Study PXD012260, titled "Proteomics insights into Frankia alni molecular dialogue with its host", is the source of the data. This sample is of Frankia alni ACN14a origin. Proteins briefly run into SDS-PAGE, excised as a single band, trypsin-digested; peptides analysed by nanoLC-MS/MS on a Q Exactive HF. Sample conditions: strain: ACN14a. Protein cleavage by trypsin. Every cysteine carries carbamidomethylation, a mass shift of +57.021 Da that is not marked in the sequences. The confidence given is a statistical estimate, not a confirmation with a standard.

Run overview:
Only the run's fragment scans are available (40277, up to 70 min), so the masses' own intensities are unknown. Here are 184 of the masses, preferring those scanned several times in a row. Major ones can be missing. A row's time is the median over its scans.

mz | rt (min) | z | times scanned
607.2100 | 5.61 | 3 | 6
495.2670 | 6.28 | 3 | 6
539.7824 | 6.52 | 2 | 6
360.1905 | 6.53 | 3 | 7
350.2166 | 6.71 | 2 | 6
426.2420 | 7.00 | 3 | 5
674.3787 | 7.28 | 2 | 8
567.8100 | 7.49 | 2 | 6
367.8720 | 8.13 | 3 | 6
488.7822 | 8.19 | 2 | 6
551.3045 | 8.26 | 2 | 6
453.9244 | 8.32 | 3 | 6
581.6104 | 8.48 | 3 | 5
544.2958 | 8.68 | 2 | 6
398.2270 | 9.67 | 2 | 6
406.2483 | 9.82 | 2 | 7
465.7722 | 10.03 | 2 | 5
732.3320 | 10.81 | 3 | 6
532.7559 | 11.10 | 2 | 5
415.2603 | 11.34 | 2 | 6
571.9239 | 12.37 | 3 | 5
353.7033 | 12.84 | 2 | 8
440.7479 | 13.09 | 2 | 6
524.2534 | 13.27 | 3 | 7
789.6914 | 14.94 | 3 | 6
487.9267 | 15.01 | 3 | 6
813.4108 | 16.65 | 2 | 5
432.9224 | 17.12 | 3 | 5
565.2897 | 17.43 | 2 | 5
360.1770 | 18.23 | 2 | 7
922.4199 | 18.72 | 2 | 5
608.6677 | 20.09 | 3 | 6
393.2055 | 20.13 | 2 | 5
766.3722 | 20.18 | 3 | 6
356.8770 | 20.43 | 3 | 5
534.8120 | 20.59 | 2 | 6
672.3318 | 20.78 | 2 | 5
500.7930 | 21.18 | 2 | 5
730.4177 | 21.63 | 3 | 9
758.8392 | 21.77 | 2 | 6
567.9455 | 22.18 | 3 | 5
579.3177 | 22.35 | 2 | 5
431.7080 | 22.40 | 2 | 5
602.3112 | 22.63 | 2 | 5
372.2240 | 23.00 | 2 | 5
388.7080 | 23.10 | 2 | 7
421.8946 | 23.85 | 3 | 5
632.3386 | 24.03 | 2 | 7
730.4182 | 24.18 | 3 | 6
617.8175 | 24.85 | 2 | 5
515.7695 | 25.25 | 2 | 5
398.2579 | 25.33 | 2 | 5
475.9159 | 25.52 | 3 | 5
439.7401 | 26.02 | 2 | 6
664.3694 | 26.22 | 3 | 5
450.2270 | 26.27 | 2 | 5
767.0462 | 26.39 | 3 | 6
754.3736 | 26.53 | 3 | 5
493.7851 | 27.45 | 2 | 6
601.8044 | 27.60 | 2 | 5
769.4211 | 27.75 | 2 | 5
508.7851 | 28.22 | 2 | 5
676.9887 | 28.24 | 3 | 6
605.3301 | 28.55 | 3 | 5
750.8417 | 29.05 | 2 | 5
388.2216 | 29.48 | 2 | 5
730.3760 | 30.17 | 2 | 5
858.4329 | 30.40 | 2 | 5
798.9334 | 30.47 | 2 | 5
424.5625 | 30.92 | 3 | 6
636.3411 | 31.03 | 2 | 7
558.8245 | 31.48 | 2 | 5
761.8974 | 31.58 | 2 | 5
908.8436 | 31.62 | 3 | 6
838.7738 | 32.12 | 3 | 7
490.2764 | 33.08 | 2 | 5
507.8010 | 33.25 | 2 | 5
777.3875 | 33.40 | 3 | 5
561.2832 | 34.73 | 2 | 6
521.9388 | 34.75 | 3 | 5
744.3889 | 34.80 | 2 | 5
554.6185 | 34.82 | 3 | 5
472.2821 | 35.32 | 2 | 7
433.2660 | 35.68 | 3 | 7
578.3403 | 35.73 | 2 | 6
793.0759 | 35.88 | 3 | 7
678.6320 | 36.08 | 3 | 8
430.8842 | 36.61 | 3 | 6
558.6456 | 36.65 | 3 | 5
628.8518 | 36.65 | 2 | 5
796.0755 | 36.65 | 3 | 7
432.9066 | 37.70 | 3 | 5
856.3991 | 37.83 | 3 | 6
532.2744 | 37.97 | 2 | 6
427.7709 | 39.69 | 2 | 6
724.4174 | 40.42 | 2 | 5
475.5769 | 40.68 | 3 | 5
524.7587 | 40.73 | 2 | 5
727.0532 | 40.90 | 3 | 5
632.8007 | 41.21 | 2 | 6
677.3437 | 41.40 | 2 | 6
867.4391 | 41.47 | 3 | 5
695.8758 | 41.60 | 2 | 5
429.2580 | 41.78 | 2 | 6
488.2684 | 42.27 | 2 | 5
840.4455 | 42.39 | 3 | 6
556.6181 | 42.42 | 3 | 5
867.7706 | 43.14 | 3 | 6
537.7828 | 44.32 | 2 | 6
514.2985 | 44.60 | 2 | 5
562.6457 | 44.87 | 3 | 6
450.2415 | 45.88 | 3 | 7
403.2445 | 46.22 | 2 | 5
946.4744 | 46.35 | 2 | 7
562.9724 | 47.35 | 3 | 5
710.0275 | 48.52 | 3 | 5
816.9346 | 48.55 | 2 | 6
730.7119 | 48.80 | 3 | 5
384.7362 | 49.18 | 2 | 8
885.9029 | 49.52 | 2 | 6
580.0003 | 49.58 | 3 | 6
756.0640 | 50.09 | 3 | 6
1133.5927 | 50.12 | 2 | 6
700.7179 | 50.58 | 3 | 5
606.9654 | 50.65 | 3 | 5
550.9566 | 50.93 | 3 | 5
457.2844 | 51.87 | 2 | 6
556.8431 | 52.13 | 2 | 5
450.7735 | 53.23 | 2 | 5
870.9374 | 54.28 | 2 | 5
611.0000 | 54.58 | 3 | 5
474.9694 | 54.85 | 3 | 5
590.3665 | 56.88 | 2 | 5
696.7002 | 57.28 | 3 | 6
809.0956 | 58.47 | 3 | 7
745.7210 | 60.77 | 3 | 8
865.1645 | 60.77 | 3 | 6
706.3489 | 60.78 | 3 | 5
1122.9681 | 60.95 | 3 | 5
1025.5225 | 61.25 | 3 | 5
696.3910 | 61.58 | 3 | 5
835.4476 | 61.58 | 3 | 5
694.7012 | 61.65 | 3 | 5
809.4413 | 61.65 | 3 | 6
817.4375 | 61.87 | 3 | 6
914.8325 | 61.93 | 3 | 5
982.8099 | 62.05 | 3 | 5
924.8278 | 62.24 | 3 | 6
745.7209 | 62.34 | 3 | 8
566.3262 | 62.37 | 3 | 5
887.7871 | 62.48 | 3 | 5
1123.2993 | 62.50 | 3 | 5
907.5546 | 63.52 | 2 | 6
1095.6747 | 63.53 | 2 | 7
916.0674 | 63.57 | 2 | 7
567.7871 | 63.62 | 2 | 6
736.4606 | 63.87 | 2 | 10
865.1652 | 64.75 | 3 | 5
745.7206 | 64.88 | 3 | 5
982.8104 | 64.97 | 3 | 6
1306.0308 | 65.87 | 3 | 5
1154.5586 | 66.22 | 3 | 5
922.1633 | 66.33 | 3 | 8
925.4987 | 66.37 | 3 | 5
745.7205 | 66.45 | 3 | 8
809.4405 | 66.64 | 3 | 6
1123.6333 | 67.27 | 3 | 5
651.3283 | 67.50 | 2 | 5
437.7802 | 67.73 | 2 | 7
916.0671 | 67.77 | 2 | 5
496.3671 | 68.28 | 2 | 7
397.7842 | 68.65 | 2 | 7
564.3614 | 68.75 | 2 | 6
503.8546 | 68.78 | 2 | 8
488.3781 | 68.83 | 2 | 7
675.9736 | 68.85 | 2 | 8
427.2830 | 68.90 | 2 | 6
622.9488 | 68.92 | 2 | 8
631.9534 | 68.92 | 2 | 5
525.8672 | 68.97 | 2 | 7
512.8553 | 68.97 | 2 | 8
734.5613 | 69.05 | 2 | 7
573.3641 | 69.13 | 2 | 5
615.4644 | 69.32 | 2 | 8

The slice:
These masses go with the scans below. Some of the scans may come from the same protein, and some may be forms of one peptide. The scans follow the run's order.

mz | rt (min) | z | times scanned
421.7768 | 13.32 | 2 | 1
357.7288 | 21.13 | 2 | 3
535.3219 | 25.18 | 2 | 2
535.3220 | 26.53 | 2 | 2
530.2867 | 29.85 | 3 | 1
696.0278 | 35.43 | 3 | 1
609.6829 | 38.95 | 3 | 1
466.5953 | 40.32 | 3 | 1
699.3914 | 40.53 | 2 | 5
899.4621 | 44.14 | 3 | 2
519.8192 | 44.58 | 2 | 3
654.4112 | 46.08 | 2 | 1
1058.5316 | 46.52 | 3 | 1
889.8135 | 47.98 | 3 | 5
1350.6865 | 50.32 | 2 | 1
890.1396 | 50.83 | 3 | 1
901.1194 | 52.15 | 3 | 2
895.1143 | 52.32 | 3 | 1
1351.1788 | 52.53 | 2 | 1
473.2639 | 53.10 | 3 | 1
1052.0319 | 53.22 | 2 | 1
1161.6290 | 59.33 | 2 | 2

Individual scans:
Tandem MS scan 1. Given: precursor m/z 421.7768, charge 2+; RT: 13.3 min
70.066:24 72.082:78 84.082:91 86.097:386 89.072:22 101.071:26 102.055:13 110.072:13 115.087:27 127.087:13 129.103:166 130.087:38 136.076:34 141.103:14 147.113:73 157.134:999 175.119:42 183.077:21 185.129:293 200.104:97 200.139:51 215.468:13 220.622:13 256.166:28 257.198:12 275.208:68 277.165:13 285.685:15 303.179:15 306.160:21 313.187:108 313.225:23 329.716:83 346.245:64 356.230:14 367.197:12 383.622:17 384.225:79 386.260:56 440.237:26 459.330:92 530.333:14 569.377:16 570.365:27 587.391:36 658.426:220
Top hit: AIAQLAKK - 0.99
Labelled peaks: y1 = 147.11, y2 = 275.21, y3 = 346.25, y4 = 459.33, y5 = 587.39, y6 = 658.43, y6 2+ = 329.72, y7 2+ = 386.26, b2 = 185.13, b3 = 256.17, b4 = 384.23, y1-H2O = 129.10, y1-NH3 = 130.09, y2-H2O = 257.20, y5-NH3 = 570.37, y5-NH3 2+ = 285.69, b4-NH3 = 367.20, a2 = 157.13, a4 = 356.23, internal AQ = 200.10, internal AK = 200.14, internal IAQ = 313.19, internal LAK = 313.23, imm K-NH3 = 84.08, imm L/I = 86.10, imm Q = 101.07

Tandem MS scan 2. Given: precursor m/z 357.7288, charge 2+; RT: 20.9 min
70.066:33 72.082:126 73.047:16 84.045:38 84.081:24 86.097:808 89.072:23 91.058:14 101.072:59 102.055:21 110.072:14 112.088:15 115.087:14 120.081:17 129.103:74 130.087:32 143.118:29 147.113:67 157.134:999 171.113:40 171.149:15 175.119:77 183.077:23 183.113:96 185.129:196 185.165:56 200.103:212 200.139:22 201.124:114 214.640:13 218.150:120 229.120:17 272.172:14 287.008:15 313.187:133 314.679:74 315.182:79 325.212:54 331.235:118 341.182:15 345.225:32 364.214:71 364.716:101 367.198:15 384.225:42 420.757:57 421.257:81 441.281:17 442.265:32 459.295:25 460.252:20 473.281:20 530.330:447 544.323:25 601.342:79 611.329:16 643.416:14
Against scan 1, the neutral mass is about 128.10 Da lighter. The peaks in common include that scan's b2, b4 and y1. Shifted by that mass: that scan's y3 to 218.15 (y2 here), y4 to 331.24 (y3 here), y5 to 459.30 (y4 here), y6 to 530.33 (y5 here).
Top hit: AIAQLAK - 0.99
Labelled peaks: y1 = 147.11, y2 = 218.15, y3 = 331.24, y4 = 459.30, y5 = 530.33, y6 = 643.42, b2 = 185.13, b4 = 384.23, y1-H2O = 129.10, y1-NH3 = 130.09, y2-H2O = 200.14, y2-NH3 = 201.12, y4-H2O = 441.28, y4-NH3 = 442.27, b4-NH3 = 367.20, a2 = 157.13, internal AQ = 200.10, internal IAQ = 313.19, imm Q-NH3 = 84.05, imm K-NH3 = 84.08, imm L/I = 86.10, imm Q = 101.07

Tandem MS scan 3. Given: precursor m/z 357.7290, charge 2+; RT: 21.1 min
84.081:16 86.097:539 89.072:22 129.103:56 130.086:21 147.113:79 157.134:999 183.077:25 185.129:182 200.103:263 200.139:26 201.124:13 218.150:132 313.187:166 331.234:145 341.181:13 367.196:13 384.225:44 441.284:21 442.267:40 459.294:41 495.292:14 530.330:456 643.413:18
The same precursor as scan 2 and at about the same time. Recurring here: scan 2's b2, b4, y1, y2, y3, y4, y5 and y6.
Top hit: AIAQLAK - 0.99
Labelled peaks: y1 = 147.11, y2 = 218.15, y3 = 331.23, y4 = 459.29, y5 = 530.33, y6 = 643.41, b2 = 185.13, b4 = 384.23, y1-H2O = 129.10, y1-NH3 = 130.09, y2-H2O = 200.14, y2-NH3 = 201.12, y4-H2O = 441.28, y4-NH3 = 442.27, b4-NH3 = 367.20, a2 = 157.13, internal AQ = 200.10, internal IAQ = 313.19, imm K-NH3 = 84.08, imm L/I = 86.10

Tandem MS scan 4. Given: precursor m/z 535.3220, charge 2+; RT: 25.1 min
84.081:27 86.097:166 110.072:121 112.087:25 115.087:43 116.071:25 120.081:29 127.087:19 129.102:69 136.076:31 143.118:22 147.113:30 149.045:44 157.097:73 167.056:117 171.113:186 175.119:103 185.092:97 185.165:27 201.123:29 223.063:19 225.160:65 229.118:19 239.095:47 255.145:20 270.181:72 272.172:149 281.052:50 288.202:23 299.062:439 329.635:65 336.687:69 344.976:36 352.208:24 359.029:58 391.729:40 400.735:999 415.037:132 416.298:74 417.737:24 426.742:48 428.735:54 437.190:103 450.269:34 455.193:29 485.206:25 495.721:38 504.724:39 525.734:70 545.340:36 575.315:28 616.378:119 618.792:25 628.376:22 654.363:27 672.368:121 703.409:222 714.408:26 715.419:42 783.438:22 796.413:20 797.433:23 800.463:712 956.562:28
Top hit: LGVPSAEIRK - 0.99
Labelled peaks: y1 = 147.11, y3 = 416.30, y4 = 545.34, y5 = 616.38, y6 = 703.41, y6 2+ = 352.21, y7 = 800.46, y7 2+ = 400.74, y8 2+ = 450.27, y9 = 956.56, b2 = 171.11, b3 = 270.18, y1-H2O = 129.10, y7-NH3 = 783.44, y7-H2O 2+ = 391.73, a2 = 143.12, internal GV = 157.10, internal PS = 185.09, imm K-NH3 = 84.08, imm L/I = 86.10, imm R-NH3 = 112.09

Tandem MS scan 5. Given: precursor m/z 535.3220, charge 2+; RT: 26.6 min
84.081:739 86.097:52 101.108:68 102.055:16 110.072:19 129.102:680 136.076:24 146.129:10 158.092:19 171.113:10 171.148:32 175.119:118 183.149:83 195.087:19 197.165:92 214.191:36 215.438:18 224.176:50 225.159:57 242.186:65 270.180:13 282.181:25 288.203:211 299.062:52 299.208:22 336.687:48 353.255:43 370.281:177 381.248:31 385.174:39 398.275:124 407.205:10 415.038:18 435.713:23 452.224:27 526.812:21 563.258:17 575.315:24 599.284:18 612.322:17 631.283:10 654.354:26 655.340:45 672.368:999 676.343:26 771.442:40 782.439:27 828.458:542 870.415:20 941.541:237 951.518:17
Top hit: KLGVPSAEIR - 0.99
Labelled peaks: y1 = 175.12, y2 = 288.20, y5 = 575.32, y6 = 672.37, y6 2+ = 336.69, y7 = 771.44, y8 = 828.46, y9 = 941.54, b2 = 242.19, b3 = 299.21, b4 = 398.28, b8 = 782.44, y1-NH3 = 158.09, y6-H2O = 654.35, y6-NH3 = 655.34, b2-H2O = 224.18, b2-NH3 = 225.16, b3-NH3 = 282.18, b4-NH3 = 381.25, a1 = 101.11, a2 = 214.19, a4 = 370.28, precursor-NH3 2+ = 526.81, internal LG = 171.11, internal LGV = 270.18, internal PSAE = 385.17, imm K-NH3 = 84.08, imm L/I = 86.10, imm E = 102.06

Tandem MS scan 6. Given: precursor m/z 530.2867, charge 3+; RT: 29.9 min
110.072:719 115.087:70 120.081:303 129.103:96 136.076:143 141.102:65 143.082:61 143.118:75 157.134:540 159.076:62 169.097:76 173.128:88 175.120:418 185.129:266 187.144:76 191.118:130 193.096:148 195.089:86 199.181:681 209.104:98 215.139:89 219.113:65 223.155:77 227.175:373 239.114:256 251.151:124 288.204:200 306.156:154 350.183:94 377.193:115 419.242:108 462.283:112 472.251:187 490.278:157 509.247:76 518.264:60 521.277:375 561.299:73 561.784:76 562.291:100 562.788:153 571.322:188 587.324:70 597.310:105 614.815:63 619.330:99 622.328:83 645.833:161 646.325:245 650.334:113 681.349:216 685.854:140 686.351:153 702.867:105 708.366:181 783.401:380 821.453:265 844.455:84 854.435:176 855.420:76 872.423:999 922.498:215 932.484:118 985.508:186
Top hit: ALIAQTHAPDVPAER - 0.99
Labelled peaks: y1 = 175.12, y4 = 472.25, y5 = 571.32, y6 = 686.35, y7 = 783.40, y8 = 854.44, y12 2+ = 646.33, y13 2+ = 702.87, b2 = 185.13, a2 = 157.13, internal HAP = 306.16, imm H = 110.07

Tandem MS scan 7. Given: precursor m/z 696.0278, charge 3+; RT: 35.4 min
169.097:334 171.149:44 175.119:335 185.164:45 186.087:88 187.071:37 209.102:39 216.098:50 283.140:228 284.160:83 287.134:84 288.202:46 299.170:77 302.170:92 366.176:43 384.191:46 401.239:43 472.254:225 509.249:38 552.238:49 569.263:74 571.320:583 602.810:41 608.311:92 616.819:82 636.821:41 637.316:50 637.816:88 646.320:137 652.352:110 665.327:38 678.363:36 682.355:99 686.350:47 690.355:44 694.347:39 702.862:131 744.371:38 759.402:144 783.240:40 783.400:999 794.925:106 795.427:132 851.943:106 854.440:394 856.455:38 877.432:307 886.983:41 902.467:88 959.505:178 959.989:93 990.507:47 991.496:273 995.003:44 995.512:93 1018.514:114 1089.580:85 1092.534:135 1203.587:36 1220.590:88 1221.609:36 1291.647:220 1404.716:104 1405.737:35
Compared with scan 6, the neutral mass is about 497.22 Da heavier. Shared peaks include that scan's y1, y4, y5, y6, y7, y8, y12 2+ and y13 2+. Moved by the same mass: that scan's b2 to 682.36 (b7 here).
Top hit: PANTNALIAQTHAPDVPAER - 0.99
Labelled peaks: y1 = 175.12, y4 = 472.25, y5 = 571.32, y6 = 686.35, y7 = 783.40, y8 = 854.44, y9 = 991.50, y10 = 1092.53, y11 = 1220.59, y12 = 1291.65, y12 2+ = 646.32, y13 = 1404.72, y13 2+ = 702.86, y14 2+ = 759.40, y15 2+ = 794.93, y16 2+ = 851.94, y17 2+ = 902.47, y18 2+ = 959.51, y19 2+ = 995.00, b2 = 169.10, b3 = 283.14, b4 = 384.19, b6 = 569.26, b7 = 682.36, b8 = 795.43, b12 2+ = 616.82, b13 2+ = 652.35, b17 2+ = 856.46, y2-NH3 = 287.13, y11-NH3 = 1203.59, y12-H2O 2+ = 637.32, y12-NH3 2+ = 637.82, y13-NH3 2+ = 694.35, b4-H2O = 366.18, b6-NH3 = 552.24, b7-NH3 = 665.33, b12-NH3 2+ = 608.31, precursor-NH3 3+ = 690.36, internal AN = 186.09, internal HA = 209.10, internal NT = 216.10, internal NAL = 299.17, y19 2+ isotope = 995.51

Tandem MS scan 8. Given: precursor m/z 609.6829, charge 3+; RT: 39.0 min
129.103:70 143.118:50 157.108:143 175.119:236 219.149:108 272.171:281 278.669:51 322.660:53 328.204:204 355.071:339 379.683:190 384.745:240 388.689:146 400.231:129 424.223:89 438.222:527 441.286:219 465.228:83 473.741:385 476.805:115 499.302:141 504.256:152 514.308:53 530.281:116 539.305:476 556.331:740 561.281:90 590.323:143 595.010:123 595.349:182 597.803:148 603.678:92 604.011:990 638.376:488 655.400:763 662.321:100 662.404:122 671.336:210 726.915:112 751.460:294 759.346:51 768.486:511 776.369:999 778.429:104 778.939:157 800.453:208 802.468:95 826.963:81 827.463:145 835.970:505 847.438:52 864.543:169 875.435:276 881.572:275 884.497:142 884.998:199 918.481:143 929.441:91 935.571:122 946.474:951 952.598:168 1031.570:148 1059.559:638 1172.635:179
Top hit: RAFEGTNVALLVGARPR - 0.99
Labelled peaks: y1 = 175.12, y2 = 272.17, y4 = 499.30, y5 = 556.33, y5 2+ = 278.67, y6 = 655.40, y6 2+ = 328.20, y7 = 768.49, y7 2+ = 384.75, y8 = 881.57, y8 2+ = 441.29, y9 = 952.60, y9 2+ = 476.81, y13 2+ = 662.40, y14 2+ = 726.92, y15 2+ = 800.45, y16 2+ = 835.97, b4 = 504.26, b5 = 561.28, b6 = 662.32, b7 = 776.37, b7 2+ = 388.69, b8 = 875.44, b8 2+ = 438.22, b9 = 946.47, b9 2+ = 473.74, b10 = 1059.56, b10 2+ = 530.28, b11 = 1172.64, b15 2+ = 778.43, b16 2+ = 826.96, y1-H2O = 157.11, y5-NH3 = 539.31, y6-NH3 = 638.38, y7-NH3 = 751.46, y8-NH3 = 864.54, y9-NH3 = 935.57, y16-NH3 2+ = 827.46, b6-H2O 2+ = 322.66, b7-NH3 = 759.35, b7-H2O 2+ = 379.68, b9-NH3 = 929.44, b9-NH3 2+ = 465.23, a8 = 847.44, a9 = 918.48, precursor-H2O 3+ = 603.68, precursor-NH3 3+ = 604.01

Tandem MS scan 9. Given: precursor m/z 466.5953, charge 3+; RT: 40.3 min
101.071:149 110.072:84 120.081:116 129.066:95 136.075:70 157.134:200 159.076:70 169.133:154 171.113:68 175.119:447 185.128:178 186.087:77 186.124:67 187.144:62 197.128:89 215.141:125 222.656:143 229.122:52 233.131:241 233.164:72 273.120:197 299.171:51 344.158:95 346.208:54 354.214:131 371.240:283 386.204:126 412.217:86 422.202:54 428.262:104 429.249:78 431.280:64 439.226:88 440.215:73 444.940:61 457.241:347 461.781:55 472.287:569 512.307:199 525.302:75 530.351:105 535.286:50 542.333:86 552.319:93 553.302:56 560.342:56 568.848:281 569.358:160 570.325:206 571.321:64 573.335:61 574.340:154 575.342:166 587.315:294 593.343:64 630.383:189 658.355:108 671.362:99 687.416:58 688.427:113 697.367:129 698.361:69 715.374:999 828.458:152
Top hit: IASGQLLGADTPVR - 0.99
Labelled peaks: y1 = 175.12, y3 = 371.24, y3 2+ = 186.12, y4 = 472.29, y5 = 587.32, y6 = 658.36, y7 = 715.37, y8 = 828.46, b2 = 185.13, b5 = 457.24, b6 = 570.33, y3-NH3 = 354.21, y7-H2O = 697.37, b5-H2O = 439.23, b5-NH3 = 440.22, b6-H2O = 552.32, b6-NH3 = 553.30, a2 = 157.13, a5 = 429.25, a6 = 542.33, internal GA = 129.07, internal AS = 159.08, internal PV-CO = 169.13, internal LG = 171.11, internal GQ = 186.09, internal PV = 197.13, internal SGQ = 273.12, internal GQL = 299.17, internal ASGQ = 344.16, internal SGQL = 386.20, imm Q = 101.07

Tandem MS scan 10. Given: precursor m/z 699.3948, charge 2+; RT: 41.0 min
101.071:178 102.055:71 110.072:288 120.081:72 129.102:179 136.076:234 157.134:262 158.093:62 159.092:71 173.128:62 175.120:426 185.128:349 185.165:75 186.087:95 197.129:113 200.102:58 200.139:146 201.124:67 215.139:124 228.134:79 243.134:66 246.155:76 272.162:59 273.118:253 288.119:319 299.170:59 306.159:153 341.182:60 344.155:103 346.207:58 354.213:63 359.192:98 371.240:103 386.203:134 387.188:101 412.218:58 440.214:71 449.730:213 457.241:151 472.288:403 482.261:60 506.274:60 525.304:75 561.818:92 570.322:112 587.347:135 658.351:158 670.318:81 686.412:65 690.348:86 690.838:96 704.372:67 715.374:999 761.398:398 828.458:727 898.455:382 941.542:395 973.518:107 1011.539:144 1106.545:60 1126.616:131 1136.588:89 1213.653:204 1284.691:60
The same neutral mass as scan 9, in a different charge state. Recurring here: scan 9's b5, b6, y1, y3, y4, y6, y7 and y8.
Top hit: IASGQLLGADTPVR - 0.90
Labelled peaks: y1 = 175.12, y3 = 371.24, y4 = 472.29, y6 = 658.35, y7 = 715.37, y8 = 828.46, y9 = 941.54, y11 = 1126.62, y12 = 1213.65, y13 = 1284.69, b2 = 185.13, b3 = 272.16, b5 = 457.24, b6 = 570.32, y1-NH3 = 158.09, y3-NH3 = 354.21, b5-NH3 = 440.21, a2 = 157.13, internal GQ = 186.09, internal PV = 197.13, internal SGQ = 273.12, internal ADT = 288.12, internal GQL = 299.17, internal ASGQ = 344.16, internal SGQL = 386.20, imm Q = 101.07

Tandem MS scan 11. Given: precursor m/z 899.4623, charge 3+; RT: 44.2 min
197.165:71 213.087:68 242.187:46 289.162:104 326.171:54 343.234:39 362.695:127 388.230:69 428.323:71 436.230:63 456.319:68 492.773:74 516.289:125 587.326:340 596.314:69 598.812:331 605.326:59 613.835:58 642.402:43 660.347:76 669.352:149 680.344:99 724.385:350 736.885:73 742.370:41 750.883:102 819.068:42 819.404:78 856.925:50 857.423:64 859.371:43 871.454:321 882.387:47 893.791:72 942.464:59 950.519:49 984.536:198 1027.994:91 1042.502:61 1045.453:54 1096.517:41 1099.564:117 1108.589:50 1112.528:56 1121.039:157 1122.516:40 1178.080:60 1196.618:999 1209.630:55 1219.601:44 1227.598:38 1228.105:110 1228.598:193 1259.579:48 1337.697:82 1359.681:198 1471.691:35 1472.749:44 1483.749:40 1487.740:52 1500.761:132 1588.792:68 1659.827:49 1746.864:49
Top hit: KITIWGNHSATQYPDIFHAQVGGR - 0.99
Labelled peaks: y3 = 289.16, y4 = 388.23, y5 = 516.29, y6 = 587.33, y7 = 724.39, y7 2+ = 362.70, y8 = 871.45, y8 2+ = 436.23, y9 = 984.54, y9 2+ = 492.77, y10 = 1099.56, y11 = 1196.62, y11 2+ = 598.81, y12 = 1359.68, y12 2+ = 680.34, y13 = 1487.74, y14 = 1588.79, y15 = 1659.83, y16 = 1746.86, y17 2+ = 942.46, y19 2+ = 1027.99, y20 2+ = 1121.04, y22 2+ = 1228.11, y22 3+ = 819.07, b2 = 242.19, b3 = 343.23, b4 = 456.32, b5 = 642.40, b8 = 950.52, b10 = 1108.59, b11 = 1209.63, b11 2+ = 605.33, b12 = 1337.70, b12 2+ = 669.35, b13 = 1500.76, b13 2+ = 750.88, b15 2+ = 856.93, y20-NH3 2+ = 1112.53, b11-H2O 2+ = 596.31, b12-H2O 2+ = 660.35, b13-NH3 2+ = 742.37, a4 = 428.32, precursor-NH3 3+ = 893.79, internal PD = 213.09, internal PDI = 326.17, y22 3+ isotope = 819.40, b15 2+ isotope = 857.42, y22 2+ isotope = 1228.60

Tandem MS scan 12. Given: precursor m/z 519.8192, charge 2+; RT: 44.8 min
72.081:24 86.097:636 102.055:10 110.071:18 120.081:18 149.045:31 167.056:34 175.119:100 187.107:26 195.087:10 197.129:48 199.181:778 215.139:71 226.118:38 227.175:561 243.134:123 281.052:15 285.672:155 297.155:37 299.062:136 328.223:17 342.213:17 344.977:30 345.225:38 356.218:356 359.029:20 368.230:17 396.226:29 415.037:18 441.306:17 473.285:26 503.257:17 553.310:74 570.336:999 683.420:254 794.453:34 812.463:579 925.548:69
Top hit: LLEIPQAVR - 0.99
Labelled peaks: y1 = 175.12, y3 = 345.23, y4 = 473.29, y5 = 570.34, y5 2+ = 285.67, y6 = 683.42, y6 2+ = 342.21, y7 = 812.46, y8 = 925.55, b2 = 227.18, b3 = 356.22, y5-NH3 = 553.31, y7-H2O = 794.45, a2 = 199.18, a3 = 328.22, internal LE-CO = 215.14, internal PQ = 226.12, internal LE = 243.13, internal PQA = 297.16, internal PQAV = 396.23, imm V = 72.08, imm L/I = 86.10, imm E = 102.06

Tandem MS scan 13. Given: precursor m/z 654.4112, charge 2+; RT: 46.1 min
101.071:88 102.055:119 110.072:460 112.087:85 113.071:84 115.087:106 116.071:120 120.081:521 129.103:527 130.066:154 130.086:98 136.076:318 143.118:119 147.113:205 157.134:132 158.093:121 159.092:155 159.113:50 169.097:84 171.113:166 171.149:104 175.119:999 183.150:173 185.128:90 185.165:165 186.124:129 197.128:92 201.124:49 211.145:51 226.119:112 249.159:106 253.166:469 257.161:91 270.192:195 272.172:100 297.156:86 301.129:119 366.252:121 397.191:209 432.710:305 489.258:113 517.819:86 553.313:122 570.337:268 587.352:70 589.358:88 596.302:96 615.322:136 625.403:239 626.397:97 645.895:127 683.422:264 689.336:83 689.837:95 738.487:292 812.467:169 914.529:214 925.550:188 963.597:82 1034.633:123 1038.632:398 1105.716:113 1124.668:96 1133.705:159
Against scan 12, this peptide measures about 269.18 Da heavier. The peaks in common include scan 12's y1, y5, y6, y7 and y8. Shifted by that mass: scan 12's b3 to 625.40 (b5 here).
Top hit: LRLLEIPQAVR - 0.99
Labelled peaks: y1 = 175.12, y5 = 570.34, y6 = 683.42, y7 = 812.47, y8 = 925.55, y9 = 1038.63, b2 = 270.19, b5 = 625.40, b6 = 738.49, b8 = 963.60, b9 = 1034.63, b9 2+ = 517.82, b10 = 1133.71, y1-NH3 = 158.09, y2-NH3 = 257.16, y5-NH3 = 553.31, y10-NH3 2+ = 589.36, b2-NH3 = 253.17, b3-NH3 = 366.25, a10 = 1105.72, precursor-NH3 2+ = 645.90, internal AV-CO = 143.12, internal AV = 171.11, internal IP-CO = 183.15, internal IP = 211.15, internal PQ = 226.12, internal PQA = 297.16, imm Q = 101.07, imm E = 102.06, imm R-NH3 = 112.09

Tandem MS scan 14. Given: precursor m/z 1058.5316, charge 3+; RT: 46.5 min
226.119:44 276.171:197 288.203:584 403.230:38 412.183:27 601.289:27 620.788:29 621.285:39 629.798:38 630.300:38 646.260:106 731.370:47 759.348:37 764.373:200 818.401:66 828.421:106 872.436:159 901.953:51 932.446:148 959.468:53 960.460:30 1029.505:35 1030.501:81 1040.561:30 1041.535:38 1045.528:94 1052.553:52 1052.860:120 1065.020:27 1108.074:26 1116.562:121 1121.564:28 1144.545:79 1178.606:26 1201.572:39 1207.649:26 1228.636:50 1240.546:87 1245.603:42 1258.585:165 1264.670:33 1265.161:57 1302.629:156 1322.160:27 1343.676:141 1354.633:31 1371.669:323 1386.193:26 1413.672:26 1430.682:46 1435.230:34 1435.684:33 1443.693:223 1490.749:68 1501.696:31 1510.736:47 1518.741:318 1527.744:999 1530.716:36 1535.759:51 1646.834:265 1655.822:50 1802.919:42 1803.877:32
Top hit: GMERGDLLSANGGIFKPQGEAINSGAAEDIR - 0.99
Labelled peaks: y2 = 288.20, y3 = 403.23, y7 = 731.37, y8 = 818.40, y9 = 932.45, y10 = 1045.53, y11 = 1116.56, y12 = 1245.60, y13 = 1302.63, y14 = 1430.68, y15 = 1527.74, y15 2+ = 764.37, y16 = 1655.82, y16 2+ = 828.42, y17 = 1802.92, y17 2+ = 901.95, y22 2+ = 1108.07, y25 2+ = 1264.67, y26 2+ = 1322.16, b6 = 646.26, b7 = 759.35, b8 = 872.44, b9 = 959.47, b10 = 1030.50, b11 = 1144.55, b12 = 1201.57, b12 2+ = 601.29, b13 = 1258.59, b13 2+ = 629.80, b14 = 1371.67, b15 = 1518.74, b16 = 1646.83, b20 2+ = 1029.51, b21 2+ = 1065.02, b22 2+ = 1121.56, b23 2+ = 1178.61, b28 2+ = 1386.19, b29 2+ = 1443.69, y14-NH3 = 1413.67, y15-NH3 = 1510.74, b13-H2O 2+ = 620.79, b13-NH3 2+ = 621.29, b14-NH3 = 1354.63, b15-NH3 = 1501.70, a14 = 1343.68, a15 = 1490.75, precursor-NH3 3+ = 1052.86, internal PQ = 226.12, internal FK = 276.17, internal PQGE = 412.18, b13 2+ isotope = 630.30, y25 2+ isotope = 1265.16

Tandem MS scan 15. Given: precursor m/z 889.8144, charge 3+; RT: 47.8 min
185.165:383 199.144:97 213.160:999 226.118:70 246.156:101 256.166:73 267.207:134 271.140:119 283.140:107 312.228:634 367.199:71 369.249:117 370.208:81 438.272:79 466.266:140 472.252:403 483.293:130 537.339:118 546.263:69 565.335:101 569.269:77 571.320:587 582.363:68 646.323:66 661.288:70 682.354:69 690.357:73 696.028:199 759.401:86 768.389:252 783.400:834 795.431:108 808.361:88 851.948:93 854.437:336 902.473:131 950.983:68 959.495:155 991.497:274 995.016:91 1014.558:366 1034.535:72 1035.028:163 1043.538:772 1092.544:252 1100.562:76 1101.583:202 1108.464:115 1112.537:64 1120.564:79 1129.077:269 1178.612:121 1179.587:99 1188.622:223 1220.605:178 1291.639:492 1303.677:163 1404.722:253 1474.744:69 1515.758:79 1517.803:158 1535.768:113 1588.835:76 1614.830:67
Compared with scan 7, this peptide measures about 581.36 Da heavier. Shared peaks include scan 7's y12, y12 2+, y13, y14 2+, y16 2+, y17 2+, y18 2+ and y19 2+.
Top hit: VLVVGNPANTNALIAQTHAPDVPAER - 0.99
Labelled peaks: y4 = 472.25, y5 = 571.32, y7 = 783.40, y8 = 854.44, y9 = 991.50, y10 = 1092.54, y11 = 1220.61, y12 = 1291.64, y12 2+ = 646.32, y13 = 1404.72, y14 = 1517.80, y14 2+ = 759.40, y15 = 1588.84, y16 2+ = 851.95, y17 2+ = 902.47, y18 2+ = 959.50, y19 2+ = 995.02, y20 2+ = 1043.54, y21 2+ = 1100.56, y22 2+ = 1129.08, y23 2+ = 1178.61, b2 = 213.16, b3 = 312.23, b6 = 582.36, y18-NH3 2+ = 950.98, y20-H2O 2+ = 1034.54, y20-NH3 2+ = 1035.03, y22-NH3 2+ = 1120.56, b6-NH3 = 565.34, a2 = 185.17, internal VV = 199.14, internal VVG = 256.17, internal VGN = 271.14, internal NPA = 283.14, internal LVVG = 369.25, internal VVGN = 370.21, internal PANTNA = 569.27
Likely co-fragmented peptide: SPGSLYDHALATYDAGDQFDQGDAR [z=3] - y2 = 246.16, y5 = 546.26, y6 = 661.29, y7 = 808.36, y10 = 1108.46, b11 = 1112.54

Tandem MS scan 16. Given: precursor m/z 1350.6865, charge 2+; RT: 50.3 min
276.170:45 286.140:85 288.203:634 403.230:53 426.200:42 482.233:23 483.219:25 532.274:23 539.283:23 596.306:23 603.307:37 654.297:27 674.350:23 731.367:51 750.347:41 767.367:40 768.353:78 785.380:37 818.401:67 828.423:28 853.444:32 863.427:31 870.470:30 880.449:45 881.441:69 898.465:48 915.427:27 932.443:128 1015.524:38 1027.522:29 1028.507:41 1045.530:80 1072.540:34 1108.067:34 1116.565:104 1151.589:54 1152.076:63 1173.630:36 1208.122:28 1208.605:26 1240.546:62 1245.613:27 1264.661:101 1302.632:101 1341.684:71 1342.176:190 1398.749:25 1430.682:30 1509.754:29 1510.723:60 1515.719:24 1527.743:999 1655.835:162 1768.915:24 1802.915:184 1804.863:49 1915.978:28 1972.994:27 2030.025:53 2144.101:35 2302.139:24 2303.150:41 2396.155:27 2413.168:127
Compared with scan 14, the neutral mass is about 473.21 Da lighter. Shared peaks include that scan's y11, y12, y13, y14, y15, y17, y22 2+ and y25 2+. Shifted by that mass: scan 14's b7 to 286.14 (b3 here), b13 to 785.38 (b9 here), b14 to 898.47 (b10 here), b15 to 1045.53 (b11 here), b16 to 1173.63 (b12 here).
Top hit: GDLLSANGGIFKPQGEAINSGAAEDIR - 0.99
Labelled peaks: y2 = 288.20, y3 = 403.23, y4 = 532.27, y5 = 603.31, y6 = 674.35, y7 = 731.37, y8 = 818.40, y9 = 932.44, y11 = 1116.57, y12 = 1245.61, y13 = 1302.63, y14 = 1430.68, y15 = 1527.74, y17 = 1802.92, y18 = 1915.98, y19 = 1972.99, y20 = 2030.03, y20 2+ = 1015.52, y21 = 2144.10, y21 2+ = 1072.54, y22 2+ = 1108.07, y23 = 2302.14, y23 2+ = 1151.59, y24 2+ = 1208.12, y25 2+ = 1264.66, b3 = 286.14, b9 = 785.38, b10 = 898.47, b11 = 1045.53, b12 = 1173.63, b14 = 1398.75, b17 = 1655.84, b17 2+ = 828.42, b18 = 1768.92, b25 = 2413.17, y9-NH3 = 915.43, y15-H2O = 1509.75, y15-NH3 = 1510.72, b6-H2O = 539.28, b9-H2O = 767.37, b9-NH3 = 768.35, b10-H2O = 880.45, b10-NH3 = 881.44, b11-H2O = 1027.52, b11-NH3 = 1028.51, b25-NH3 = 2396.16, a10 = 870.47, precursor-H2O 2+ = 1341.68, precursor-NH3 2+ = 1342.18, internal FK = 276.17, internal PQGEA = 483.22, internal PQGEAI = 596.31, y23 isotope = 2303.15

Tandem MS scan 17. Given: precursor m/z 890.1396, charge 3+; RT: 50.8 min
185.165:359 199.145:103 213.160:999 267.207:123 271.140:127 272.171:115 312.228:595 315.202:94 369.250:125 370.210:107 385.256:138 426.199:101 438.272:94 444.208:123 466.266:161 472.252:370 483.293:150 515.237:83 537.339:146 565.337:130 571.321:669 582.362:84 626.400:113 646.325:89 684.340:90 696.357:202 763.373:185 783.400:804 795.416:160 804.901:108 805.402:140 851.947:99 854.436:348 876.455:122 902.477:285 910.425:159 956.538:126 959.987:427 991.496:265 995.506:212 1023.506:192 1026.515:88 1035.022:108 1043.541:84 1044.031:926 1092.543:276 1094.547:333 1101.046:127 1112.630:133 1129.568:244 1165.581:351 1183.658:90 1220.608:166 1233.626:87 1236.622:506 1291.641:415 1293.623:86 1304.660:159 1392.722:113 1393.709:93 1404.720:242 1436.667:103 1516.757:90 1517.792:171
Relative to scan 15, this peptide measures about 0.98 Da heavier. Shared peaks include scan 15's y9, y10, y11, y12, y12 2+, y13, y16 2+ and y17 2+. Moved by the same mass, divided by the ion's charge: that scan's y18 2+ to 959.99, y19 2+ to 995.51, y20 2+ to 1044.03, y21 2+ to 1101.05, y22 2+ to 1129.57.
Top hit: VLVVGNPAN[Deamidated]TNALIAQTHAPDVPAER - 0.98
Labelled peaks: y4 = 472.25, y5 = 571.32, y7 = 783.40, y8 = 854.44, y9 = 991.50, y10 = 1092.54, y11 = 1220.61, y12 = 1291.64, y12 2+ = 646.33, y13 = 1404.72, y16 2+ = 851.95, y17 2+ = 902.48, y18 2+ = 959.99, y19 2+ = 995.51, y20 2+ = 1044.03, y21 2+ = 1101.05, y22 2+ = 1129.57, b2 = 213.16, b3 = 312.23, b6 = 582.36, y20-H2O 2+ = 1035.02, b6-NH3 = 565.34, a2 = 185.17, internal VV = 199.15, internal VGN = 271.14, internal LVVG = 369.25, internal VVGN = 370.21

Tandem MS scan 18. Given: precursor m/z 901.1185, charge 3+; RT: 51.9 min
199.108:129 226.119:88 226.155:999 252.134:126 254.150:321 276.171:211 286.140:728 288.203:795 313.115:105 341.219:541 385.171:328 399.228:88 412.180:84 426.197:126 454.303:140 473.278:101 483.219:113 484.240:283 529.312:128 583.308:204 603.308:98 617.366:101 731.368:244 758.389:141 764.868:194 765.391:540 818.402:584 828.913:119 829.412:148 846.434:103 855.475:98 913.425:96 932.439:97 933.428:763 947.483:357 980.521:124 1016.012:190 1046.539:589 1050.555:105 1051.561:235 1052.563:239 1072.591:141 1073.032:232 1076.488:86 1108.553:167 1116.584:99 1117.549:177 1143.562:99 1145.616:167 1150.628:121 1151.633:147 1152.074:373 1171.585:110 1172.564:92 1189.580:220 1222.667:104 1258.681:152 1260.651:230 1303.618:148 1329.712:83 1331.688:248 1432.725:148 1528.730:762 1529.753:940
Compared with scan 16, this peptide measures about 0.98 Da heavier. Shared peaks include scan 16's b3, y2, y5, y7 and y8. Moved by the same mass, divided by the ion's charge: that scan's y9 to 933.43, y11 to 1117.55, y13 to 1303.62, y15 to 1528.73, y20 2+ to 1016.01.
Top hit: GDLLSANGGIFKPQGEAIN[Deamidated]SGAAEDIR - 0.99
Labelled peaks: y2 = 288.20, y5 = 603.31, y7 = 731.37, y8 = 818.40, y9 = 933.43, y11 = 1117.55, y13 = 1303.62, y15 = 1528.73, y15 2+ = 764.87, y16 2+ = 828.91, y20 2+ = 1016.01, y21 2+ = 1073.03, y22 2+ = 1108.55, y23 2+ = 1152.07, b3 = 286.14, b4 = 399.23, y23-NH3 2+ = 1143.56, internal PQGE = 412.18, internal PQGEA = 483.22, y16 2+ isotope = 829.41

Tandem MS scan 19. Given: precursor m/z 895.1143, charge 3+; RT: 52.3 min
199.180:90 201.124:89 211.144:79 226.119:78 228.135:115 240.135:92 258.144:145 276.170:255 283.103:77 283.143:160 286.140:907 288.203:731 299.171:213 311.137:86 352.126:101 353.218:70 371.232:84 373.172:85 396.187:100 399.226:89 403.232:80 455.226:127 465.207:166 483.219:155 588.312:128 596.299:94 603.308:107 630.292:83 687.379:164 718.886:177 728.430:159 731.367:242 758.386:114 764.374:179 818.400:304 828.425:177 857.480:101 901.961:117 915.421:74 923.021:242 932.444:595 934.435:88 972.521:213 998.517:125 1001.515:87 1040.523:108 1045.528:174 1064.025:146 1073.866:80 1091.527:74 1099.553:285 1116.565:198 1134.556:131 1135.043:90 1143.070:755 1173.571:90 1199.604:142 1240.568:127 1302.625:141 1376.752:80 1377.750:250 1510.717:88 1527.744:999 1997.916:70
Relative to scan 16, this peptide measures about 17.04 Da lighter. Recurring here: that scan's y3, y5, y7, y8, y9, y11, y13 and y15. Shifted by that mass, divided by the ion's charge: scan 16's y21 2+ to 1064.03, y22 2+ to 1099.55, y23 2+ to 1143.07, y24 2+ to 1199.60.
Top hit: GDLLSAN[Ammonia-loss]GGIFKPQGEAINSGAAEDIR - 0.70
Labelled peaks: y2 = 288.20, y3 = 403.23, y5 = 603.31, y7 = 731.37, y8 = 818.40, y9 = 932.44, y10 = 1045.53, y11 = 1116.57, y13 = 1302.63, y15 = 1527.74, y15 2+ = 764.37, y16 2+ = 828.43, y17 2+ = 901.96, y21 2+ = 1064.03, y22 2+ = 1099.55, y23 2+ = 1143.07, y24 2+ = 1199.60, b3 = 286.14, b4 = 399.23, y9-NH3 = 915.42, y15-NH3 = 1510.72, y23-NH3 2+ = 1134.56, a3 = 258.14, a4 = 371.23, internal LS = 201.12, internal PQ = 226.12, internal IN = 228.14, internal FK = 276.17, internal AN[Ammonia-loss]GG = 283.10, internal PQG = 283.14, internal AIN = 299.17, internal PQGEA = 483.22

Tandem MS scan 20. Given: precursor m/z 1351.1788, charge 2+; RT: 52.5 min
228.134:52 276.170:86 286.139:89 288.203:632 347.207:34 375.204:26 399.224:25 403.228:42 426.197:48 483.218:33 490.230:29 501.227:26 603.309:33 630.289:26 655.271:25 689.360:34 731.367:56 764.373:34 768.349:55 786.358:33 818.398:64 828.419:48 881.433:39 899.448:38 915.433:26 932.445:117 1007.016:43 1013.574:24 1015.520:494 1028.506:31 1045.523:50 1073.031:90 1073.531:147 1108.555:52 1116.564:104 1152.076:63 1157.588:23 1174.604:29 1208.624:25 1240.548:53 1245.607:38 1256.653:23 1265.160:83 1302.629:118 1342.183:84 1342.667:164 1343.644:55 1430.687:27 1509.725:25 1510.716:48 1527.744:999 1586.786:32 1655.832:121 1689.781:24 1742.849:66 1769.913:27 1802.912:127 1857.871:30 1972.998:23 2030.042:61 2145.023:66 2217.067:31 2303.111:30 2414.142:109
Same neutral mass as scan 18, at another charge. A modification may sit on another residue here, which would move the fragments between the two sites. Shared peaks include scan 18's b4, y2, y5, y7, y8, y21 2+, y22 2+ and y23 2+.
Top hit: GDLLSAN[Deamidated]GGIFKPQGEAINSGAAEDIR - 0.99
Labelled peaks: y2 = 288.20, y3 = 403.23, y5 = 603.31, y7 = 731.37, y8 = 818.40, y9 = 932.45, y10 = 1045.52, y11 = 1116.56, y12 = 1245.61, y13 = 1302.63, y14 = 1430.69, y15 = 1527.74, y15 2+ = 764.37, y16 = 1655.83, y16 2+ = 828.42, y17 = 1802.91, y19 = 1973.00, y20 = 2030.04, y20 2+ = 1015.52, y21 2+ = 1073.03, y22 2+ = 1108.56, y23 = 2303.11, y23 2+ = 1152.08, y24 2+ = 1208.62, y25 2+ = 1265.16, b3 = 286.14, b4 = 399.22, b9 = 786.36, b10 = 899.45, b12 = 1174.60, b18 = 1769.91, b25 = 2414.14, y15-H2O = 1509.73, y15-NH3 = 1510.72, y20-NH3 2+ = 1007.02, y25-NH3 2+ = 1256.65, b9-H2O = 768.35, b10-H2O = 881.43, b11-H2O = 1028.51, b12-NH3 = 1157.59, precursor-H2O 2+ = 1342.18, precursor-NH3 2+ = 1342.67, internal IN = 228.13, internal FK = 276.17, internal GGIF = 375.20, internal PQGEA = 483.22, y21 2+ isotope = 1073.53

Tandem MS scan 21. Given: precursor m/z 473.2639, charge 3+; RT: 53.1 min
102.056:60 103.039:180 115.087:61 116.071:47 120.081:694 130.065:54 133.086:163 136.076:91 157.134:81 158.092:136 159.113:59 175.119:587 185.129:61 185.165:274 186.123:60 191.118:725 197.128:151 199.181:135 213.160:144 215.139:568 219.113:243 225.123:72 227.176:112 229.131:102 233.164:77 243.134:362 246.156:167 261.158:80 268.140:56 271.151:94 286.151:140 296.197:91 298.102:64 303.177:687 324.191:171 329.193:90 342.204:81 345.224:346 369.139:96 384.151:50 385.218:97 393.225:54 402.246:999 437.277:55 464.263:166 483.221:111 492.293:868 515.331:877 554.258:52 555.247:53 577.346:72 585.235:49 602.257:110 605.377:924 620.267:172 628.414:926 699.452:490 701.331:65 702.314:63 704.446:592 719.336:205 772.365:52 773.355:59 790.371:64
Top hit: AFEGTNVALLVGAR - 0.99
Labelled peaks: y1 = 175.12, y2 = 246.16, y3 = 303.18, y4 = 402.25, y5 = 515.33, y6 = 628.41, y7 = 699.45, b2 = 219.11, b6 = 620.27, b7 = 719.34, b8 = 790.37, y1-NH3 = 158.09, y2-NH3 = 229.13, y3-NH3 = 286.15, y4-NH3 = 385.22, b6-H2O = 602.26, b7-H2O = 701.33, b7-NH3 = 702.31, b8-H2O = 772.37, a2 = 191.12, internal AL-CO = 157.13, internal AL = 185.13, internal LV-CO = 185.17, internal LL-CO = 199.18, internal LV = 213.16, internal LL = 227.18, imm E = 102.06, imm F = 120.08

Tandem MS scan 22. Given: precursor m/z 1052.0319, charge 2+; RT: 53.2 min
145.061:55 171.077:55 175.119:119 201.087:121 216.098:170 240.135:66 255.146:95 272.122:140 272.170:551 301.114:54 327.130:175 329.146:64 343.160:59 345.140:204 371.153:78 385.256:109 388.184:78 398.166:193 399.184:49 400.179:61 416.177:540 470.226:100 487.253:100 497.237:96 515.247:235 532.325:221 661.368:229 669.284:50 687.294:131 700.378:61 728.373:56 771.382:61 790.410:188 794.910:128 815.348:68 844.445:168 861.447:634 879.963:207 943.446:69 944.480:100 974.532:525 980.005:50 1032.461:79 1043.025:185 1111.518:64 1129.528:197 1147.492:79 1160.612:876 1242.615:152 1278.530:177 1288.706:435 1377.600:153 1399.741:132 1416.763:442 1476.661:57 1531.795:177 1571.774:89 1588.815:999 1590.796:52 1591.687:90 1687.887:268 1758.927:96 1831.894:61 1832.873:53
Top hit: SGAEAVGDQKWIAEEFIPR - 0.99
Labelled peaks: y1 = 175.12, y2 = 272.17, y3 = 385.26, y4 = 532.33, y5 = 661.37, y6 = 790.41, y7 = 861.45, y8 = 974.53, y9 = 1160.61, y10 = 1288.71, y11 = 1416.76, y12 = 1531.80, y13 = 1588.82, y13 2+ = 794.91, y14 = 1687.89, y14 2+ = 844.45, y15 = 1758.93, y15 2+ = 879.96, y16 2+ = 944.48, y17 2+ = 980.01, b2 = 145.06, b3 = 216.10, b4 = 345.14, b5 = 416.18, b6 = 515.25, b8 = 687.29, b9 = 815.35, b10 = 943.45, b11 = 1129.53, b12 = 1242.62, b17 = 1831.89, y2-NH3 = 255.15, y11-NH3 = 1399.74, y11-NH3 2+ = 700.38, y13-NH3 = 1571.77, b4-H2O = 327.13, b5-H2O = 398.17, b6-H2O = 497.24, b8-H2O = 669.28, b11-H2O = 1111.52, a5 = 388.18, a6 = 487.25, precursor-H2O 2+ = 1043.03, internal AE = 201.09, internal AEA = 272.12, internal GDQ = 301.11, internal GAEA = 329.15, internal AVGD = 343.16

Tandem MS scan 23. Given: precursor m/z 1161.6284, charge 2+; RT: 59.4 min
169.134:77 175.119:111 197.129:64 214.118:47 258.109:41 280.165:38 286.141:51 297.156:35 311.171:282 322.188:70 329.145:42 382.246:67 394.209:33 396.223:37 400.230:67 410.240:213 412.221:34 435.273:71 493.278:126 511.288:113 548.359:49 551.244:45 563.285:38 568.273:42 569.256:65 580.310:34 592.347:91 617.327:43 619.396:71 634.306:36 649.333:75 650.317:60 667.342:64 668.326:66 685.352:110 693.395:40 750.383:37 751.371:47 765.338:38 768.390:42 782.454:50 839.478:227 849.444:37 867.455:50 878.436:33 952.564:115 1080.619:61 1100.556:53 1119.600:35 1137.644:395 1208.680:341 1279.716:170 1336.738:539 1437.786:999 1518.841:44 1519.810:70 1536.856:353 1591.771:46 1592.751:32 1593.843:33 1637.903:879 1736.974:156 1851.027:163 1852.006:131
Top hit: SSTPVNVTVTGAAGQIGYALLFR - 0.99
Labelled peaks: y1 = 175.12, y2 = 322.19, y3 = 435.27, y4 = 548.36, y5 = 619.40, y6 = 782.45, y7 = 839.48, y8 = 952.56, y9 = 1080.62, y10 = 1137.64, y11 = 1208.68, y12 = 1279.72, y13 = 1336.74, y14 = 1437.79, y15 = 1536.86, y16 = 1637.90, y17 = 1736.97, y18 = 1851.03, b7 = 685.35, y15-H2O = 1518.84, b3-H2O = 258.11, b6-H2O = 568.27, b6-NH3 = 569.26, b7-H2O = 667.34, b7-NH3 = 668.33, b8-H2O = 768.39, b9-H2O = 867.46, internal PV-CO = 169.13, internal PV = 197.13, internal VN = 214.12, internal STP = 286.14, internal PVN = 311.17, internal PVNV = 410.24, internal TPVN = 412.22, internal PVNVT = 511.29

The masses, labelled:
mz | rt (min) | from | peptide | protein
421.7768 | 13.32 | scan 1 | AIAQLAKK | mdh
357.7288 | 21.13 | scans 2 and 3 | AIAQLAK | mdh
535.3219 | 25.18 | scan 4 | LGVPSAEIRK | mdh
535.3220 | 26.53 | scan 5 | KLGVPSAEIR | mdh
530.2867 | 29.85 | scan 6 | ALIAQTHAPDVPAER | mdh
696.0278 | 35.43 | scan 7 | PANTNALIAQTHAPDVPAER | mdh
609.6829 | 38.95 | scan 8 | RAFEGTNVALLVGARPR | mdh
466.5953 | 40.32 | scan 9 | IASGQLLGADTPVR | mdh
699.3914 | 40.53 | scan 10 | IASGQLLGADTPVR | mdh
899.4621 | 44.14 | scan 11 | KITIWGNHSATQYPDIFHAQVGGR | mdh
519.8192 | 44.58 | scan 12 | LLEIPQAVR | mdh
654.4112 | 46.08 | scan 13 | LRLLEIPQAVR | mdh
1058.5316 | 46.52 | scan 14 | GMERGDLLSANGGIFKPQGEAINSGAAEDIR | mdh
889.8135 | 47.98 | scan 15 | VLVVGNPANTNALIAQTHAPDVPAER | mdh
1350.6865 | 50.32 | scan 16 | GDLLSANGGIFKPQGEAINSGAAEDIR | mdh
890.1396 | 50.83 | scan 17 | VLVVGNPAN[Deamidated]TNALIAQTHAPDVPAER | mdh
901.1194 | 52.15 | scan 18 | GDLLSANGGIFKPQGEAIN[Deamidated]SGAAEDIR | mdh
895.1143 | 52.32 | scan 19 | GDLLSAN[Ammonia-loss]GGIFKPQGEAINSGAAEDIR (uncertain) | mdh, if the peptide is right
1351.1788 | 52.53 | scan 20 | GDLLSAN[Deamidated]GGIFKPQGEAINSGAAEDIR | mdh
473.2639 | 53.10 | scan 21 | AFEGTNVALLVGAR | mdh
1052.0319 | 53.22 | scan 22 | SGAEAVGDQKWIAEEFIPR | mdh
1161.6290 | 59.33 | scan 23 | SSTPVNVTVTGAAGQIGYALLFR | mdh

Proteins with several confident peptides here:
- Scans 1, 2, 3, 4, 5, 6, 7, 8, 9, 10, 11, 12, 13, 14, 15, 16, 17, 18, 20, 21, 22 and 23: 17 peptides of Malate dehydrogenase (mdh, Q0RE66). These scans cover residues 2-49, 77-93, 96-152 and 164-223 of its 329 residues. Scan 19 may belong here too.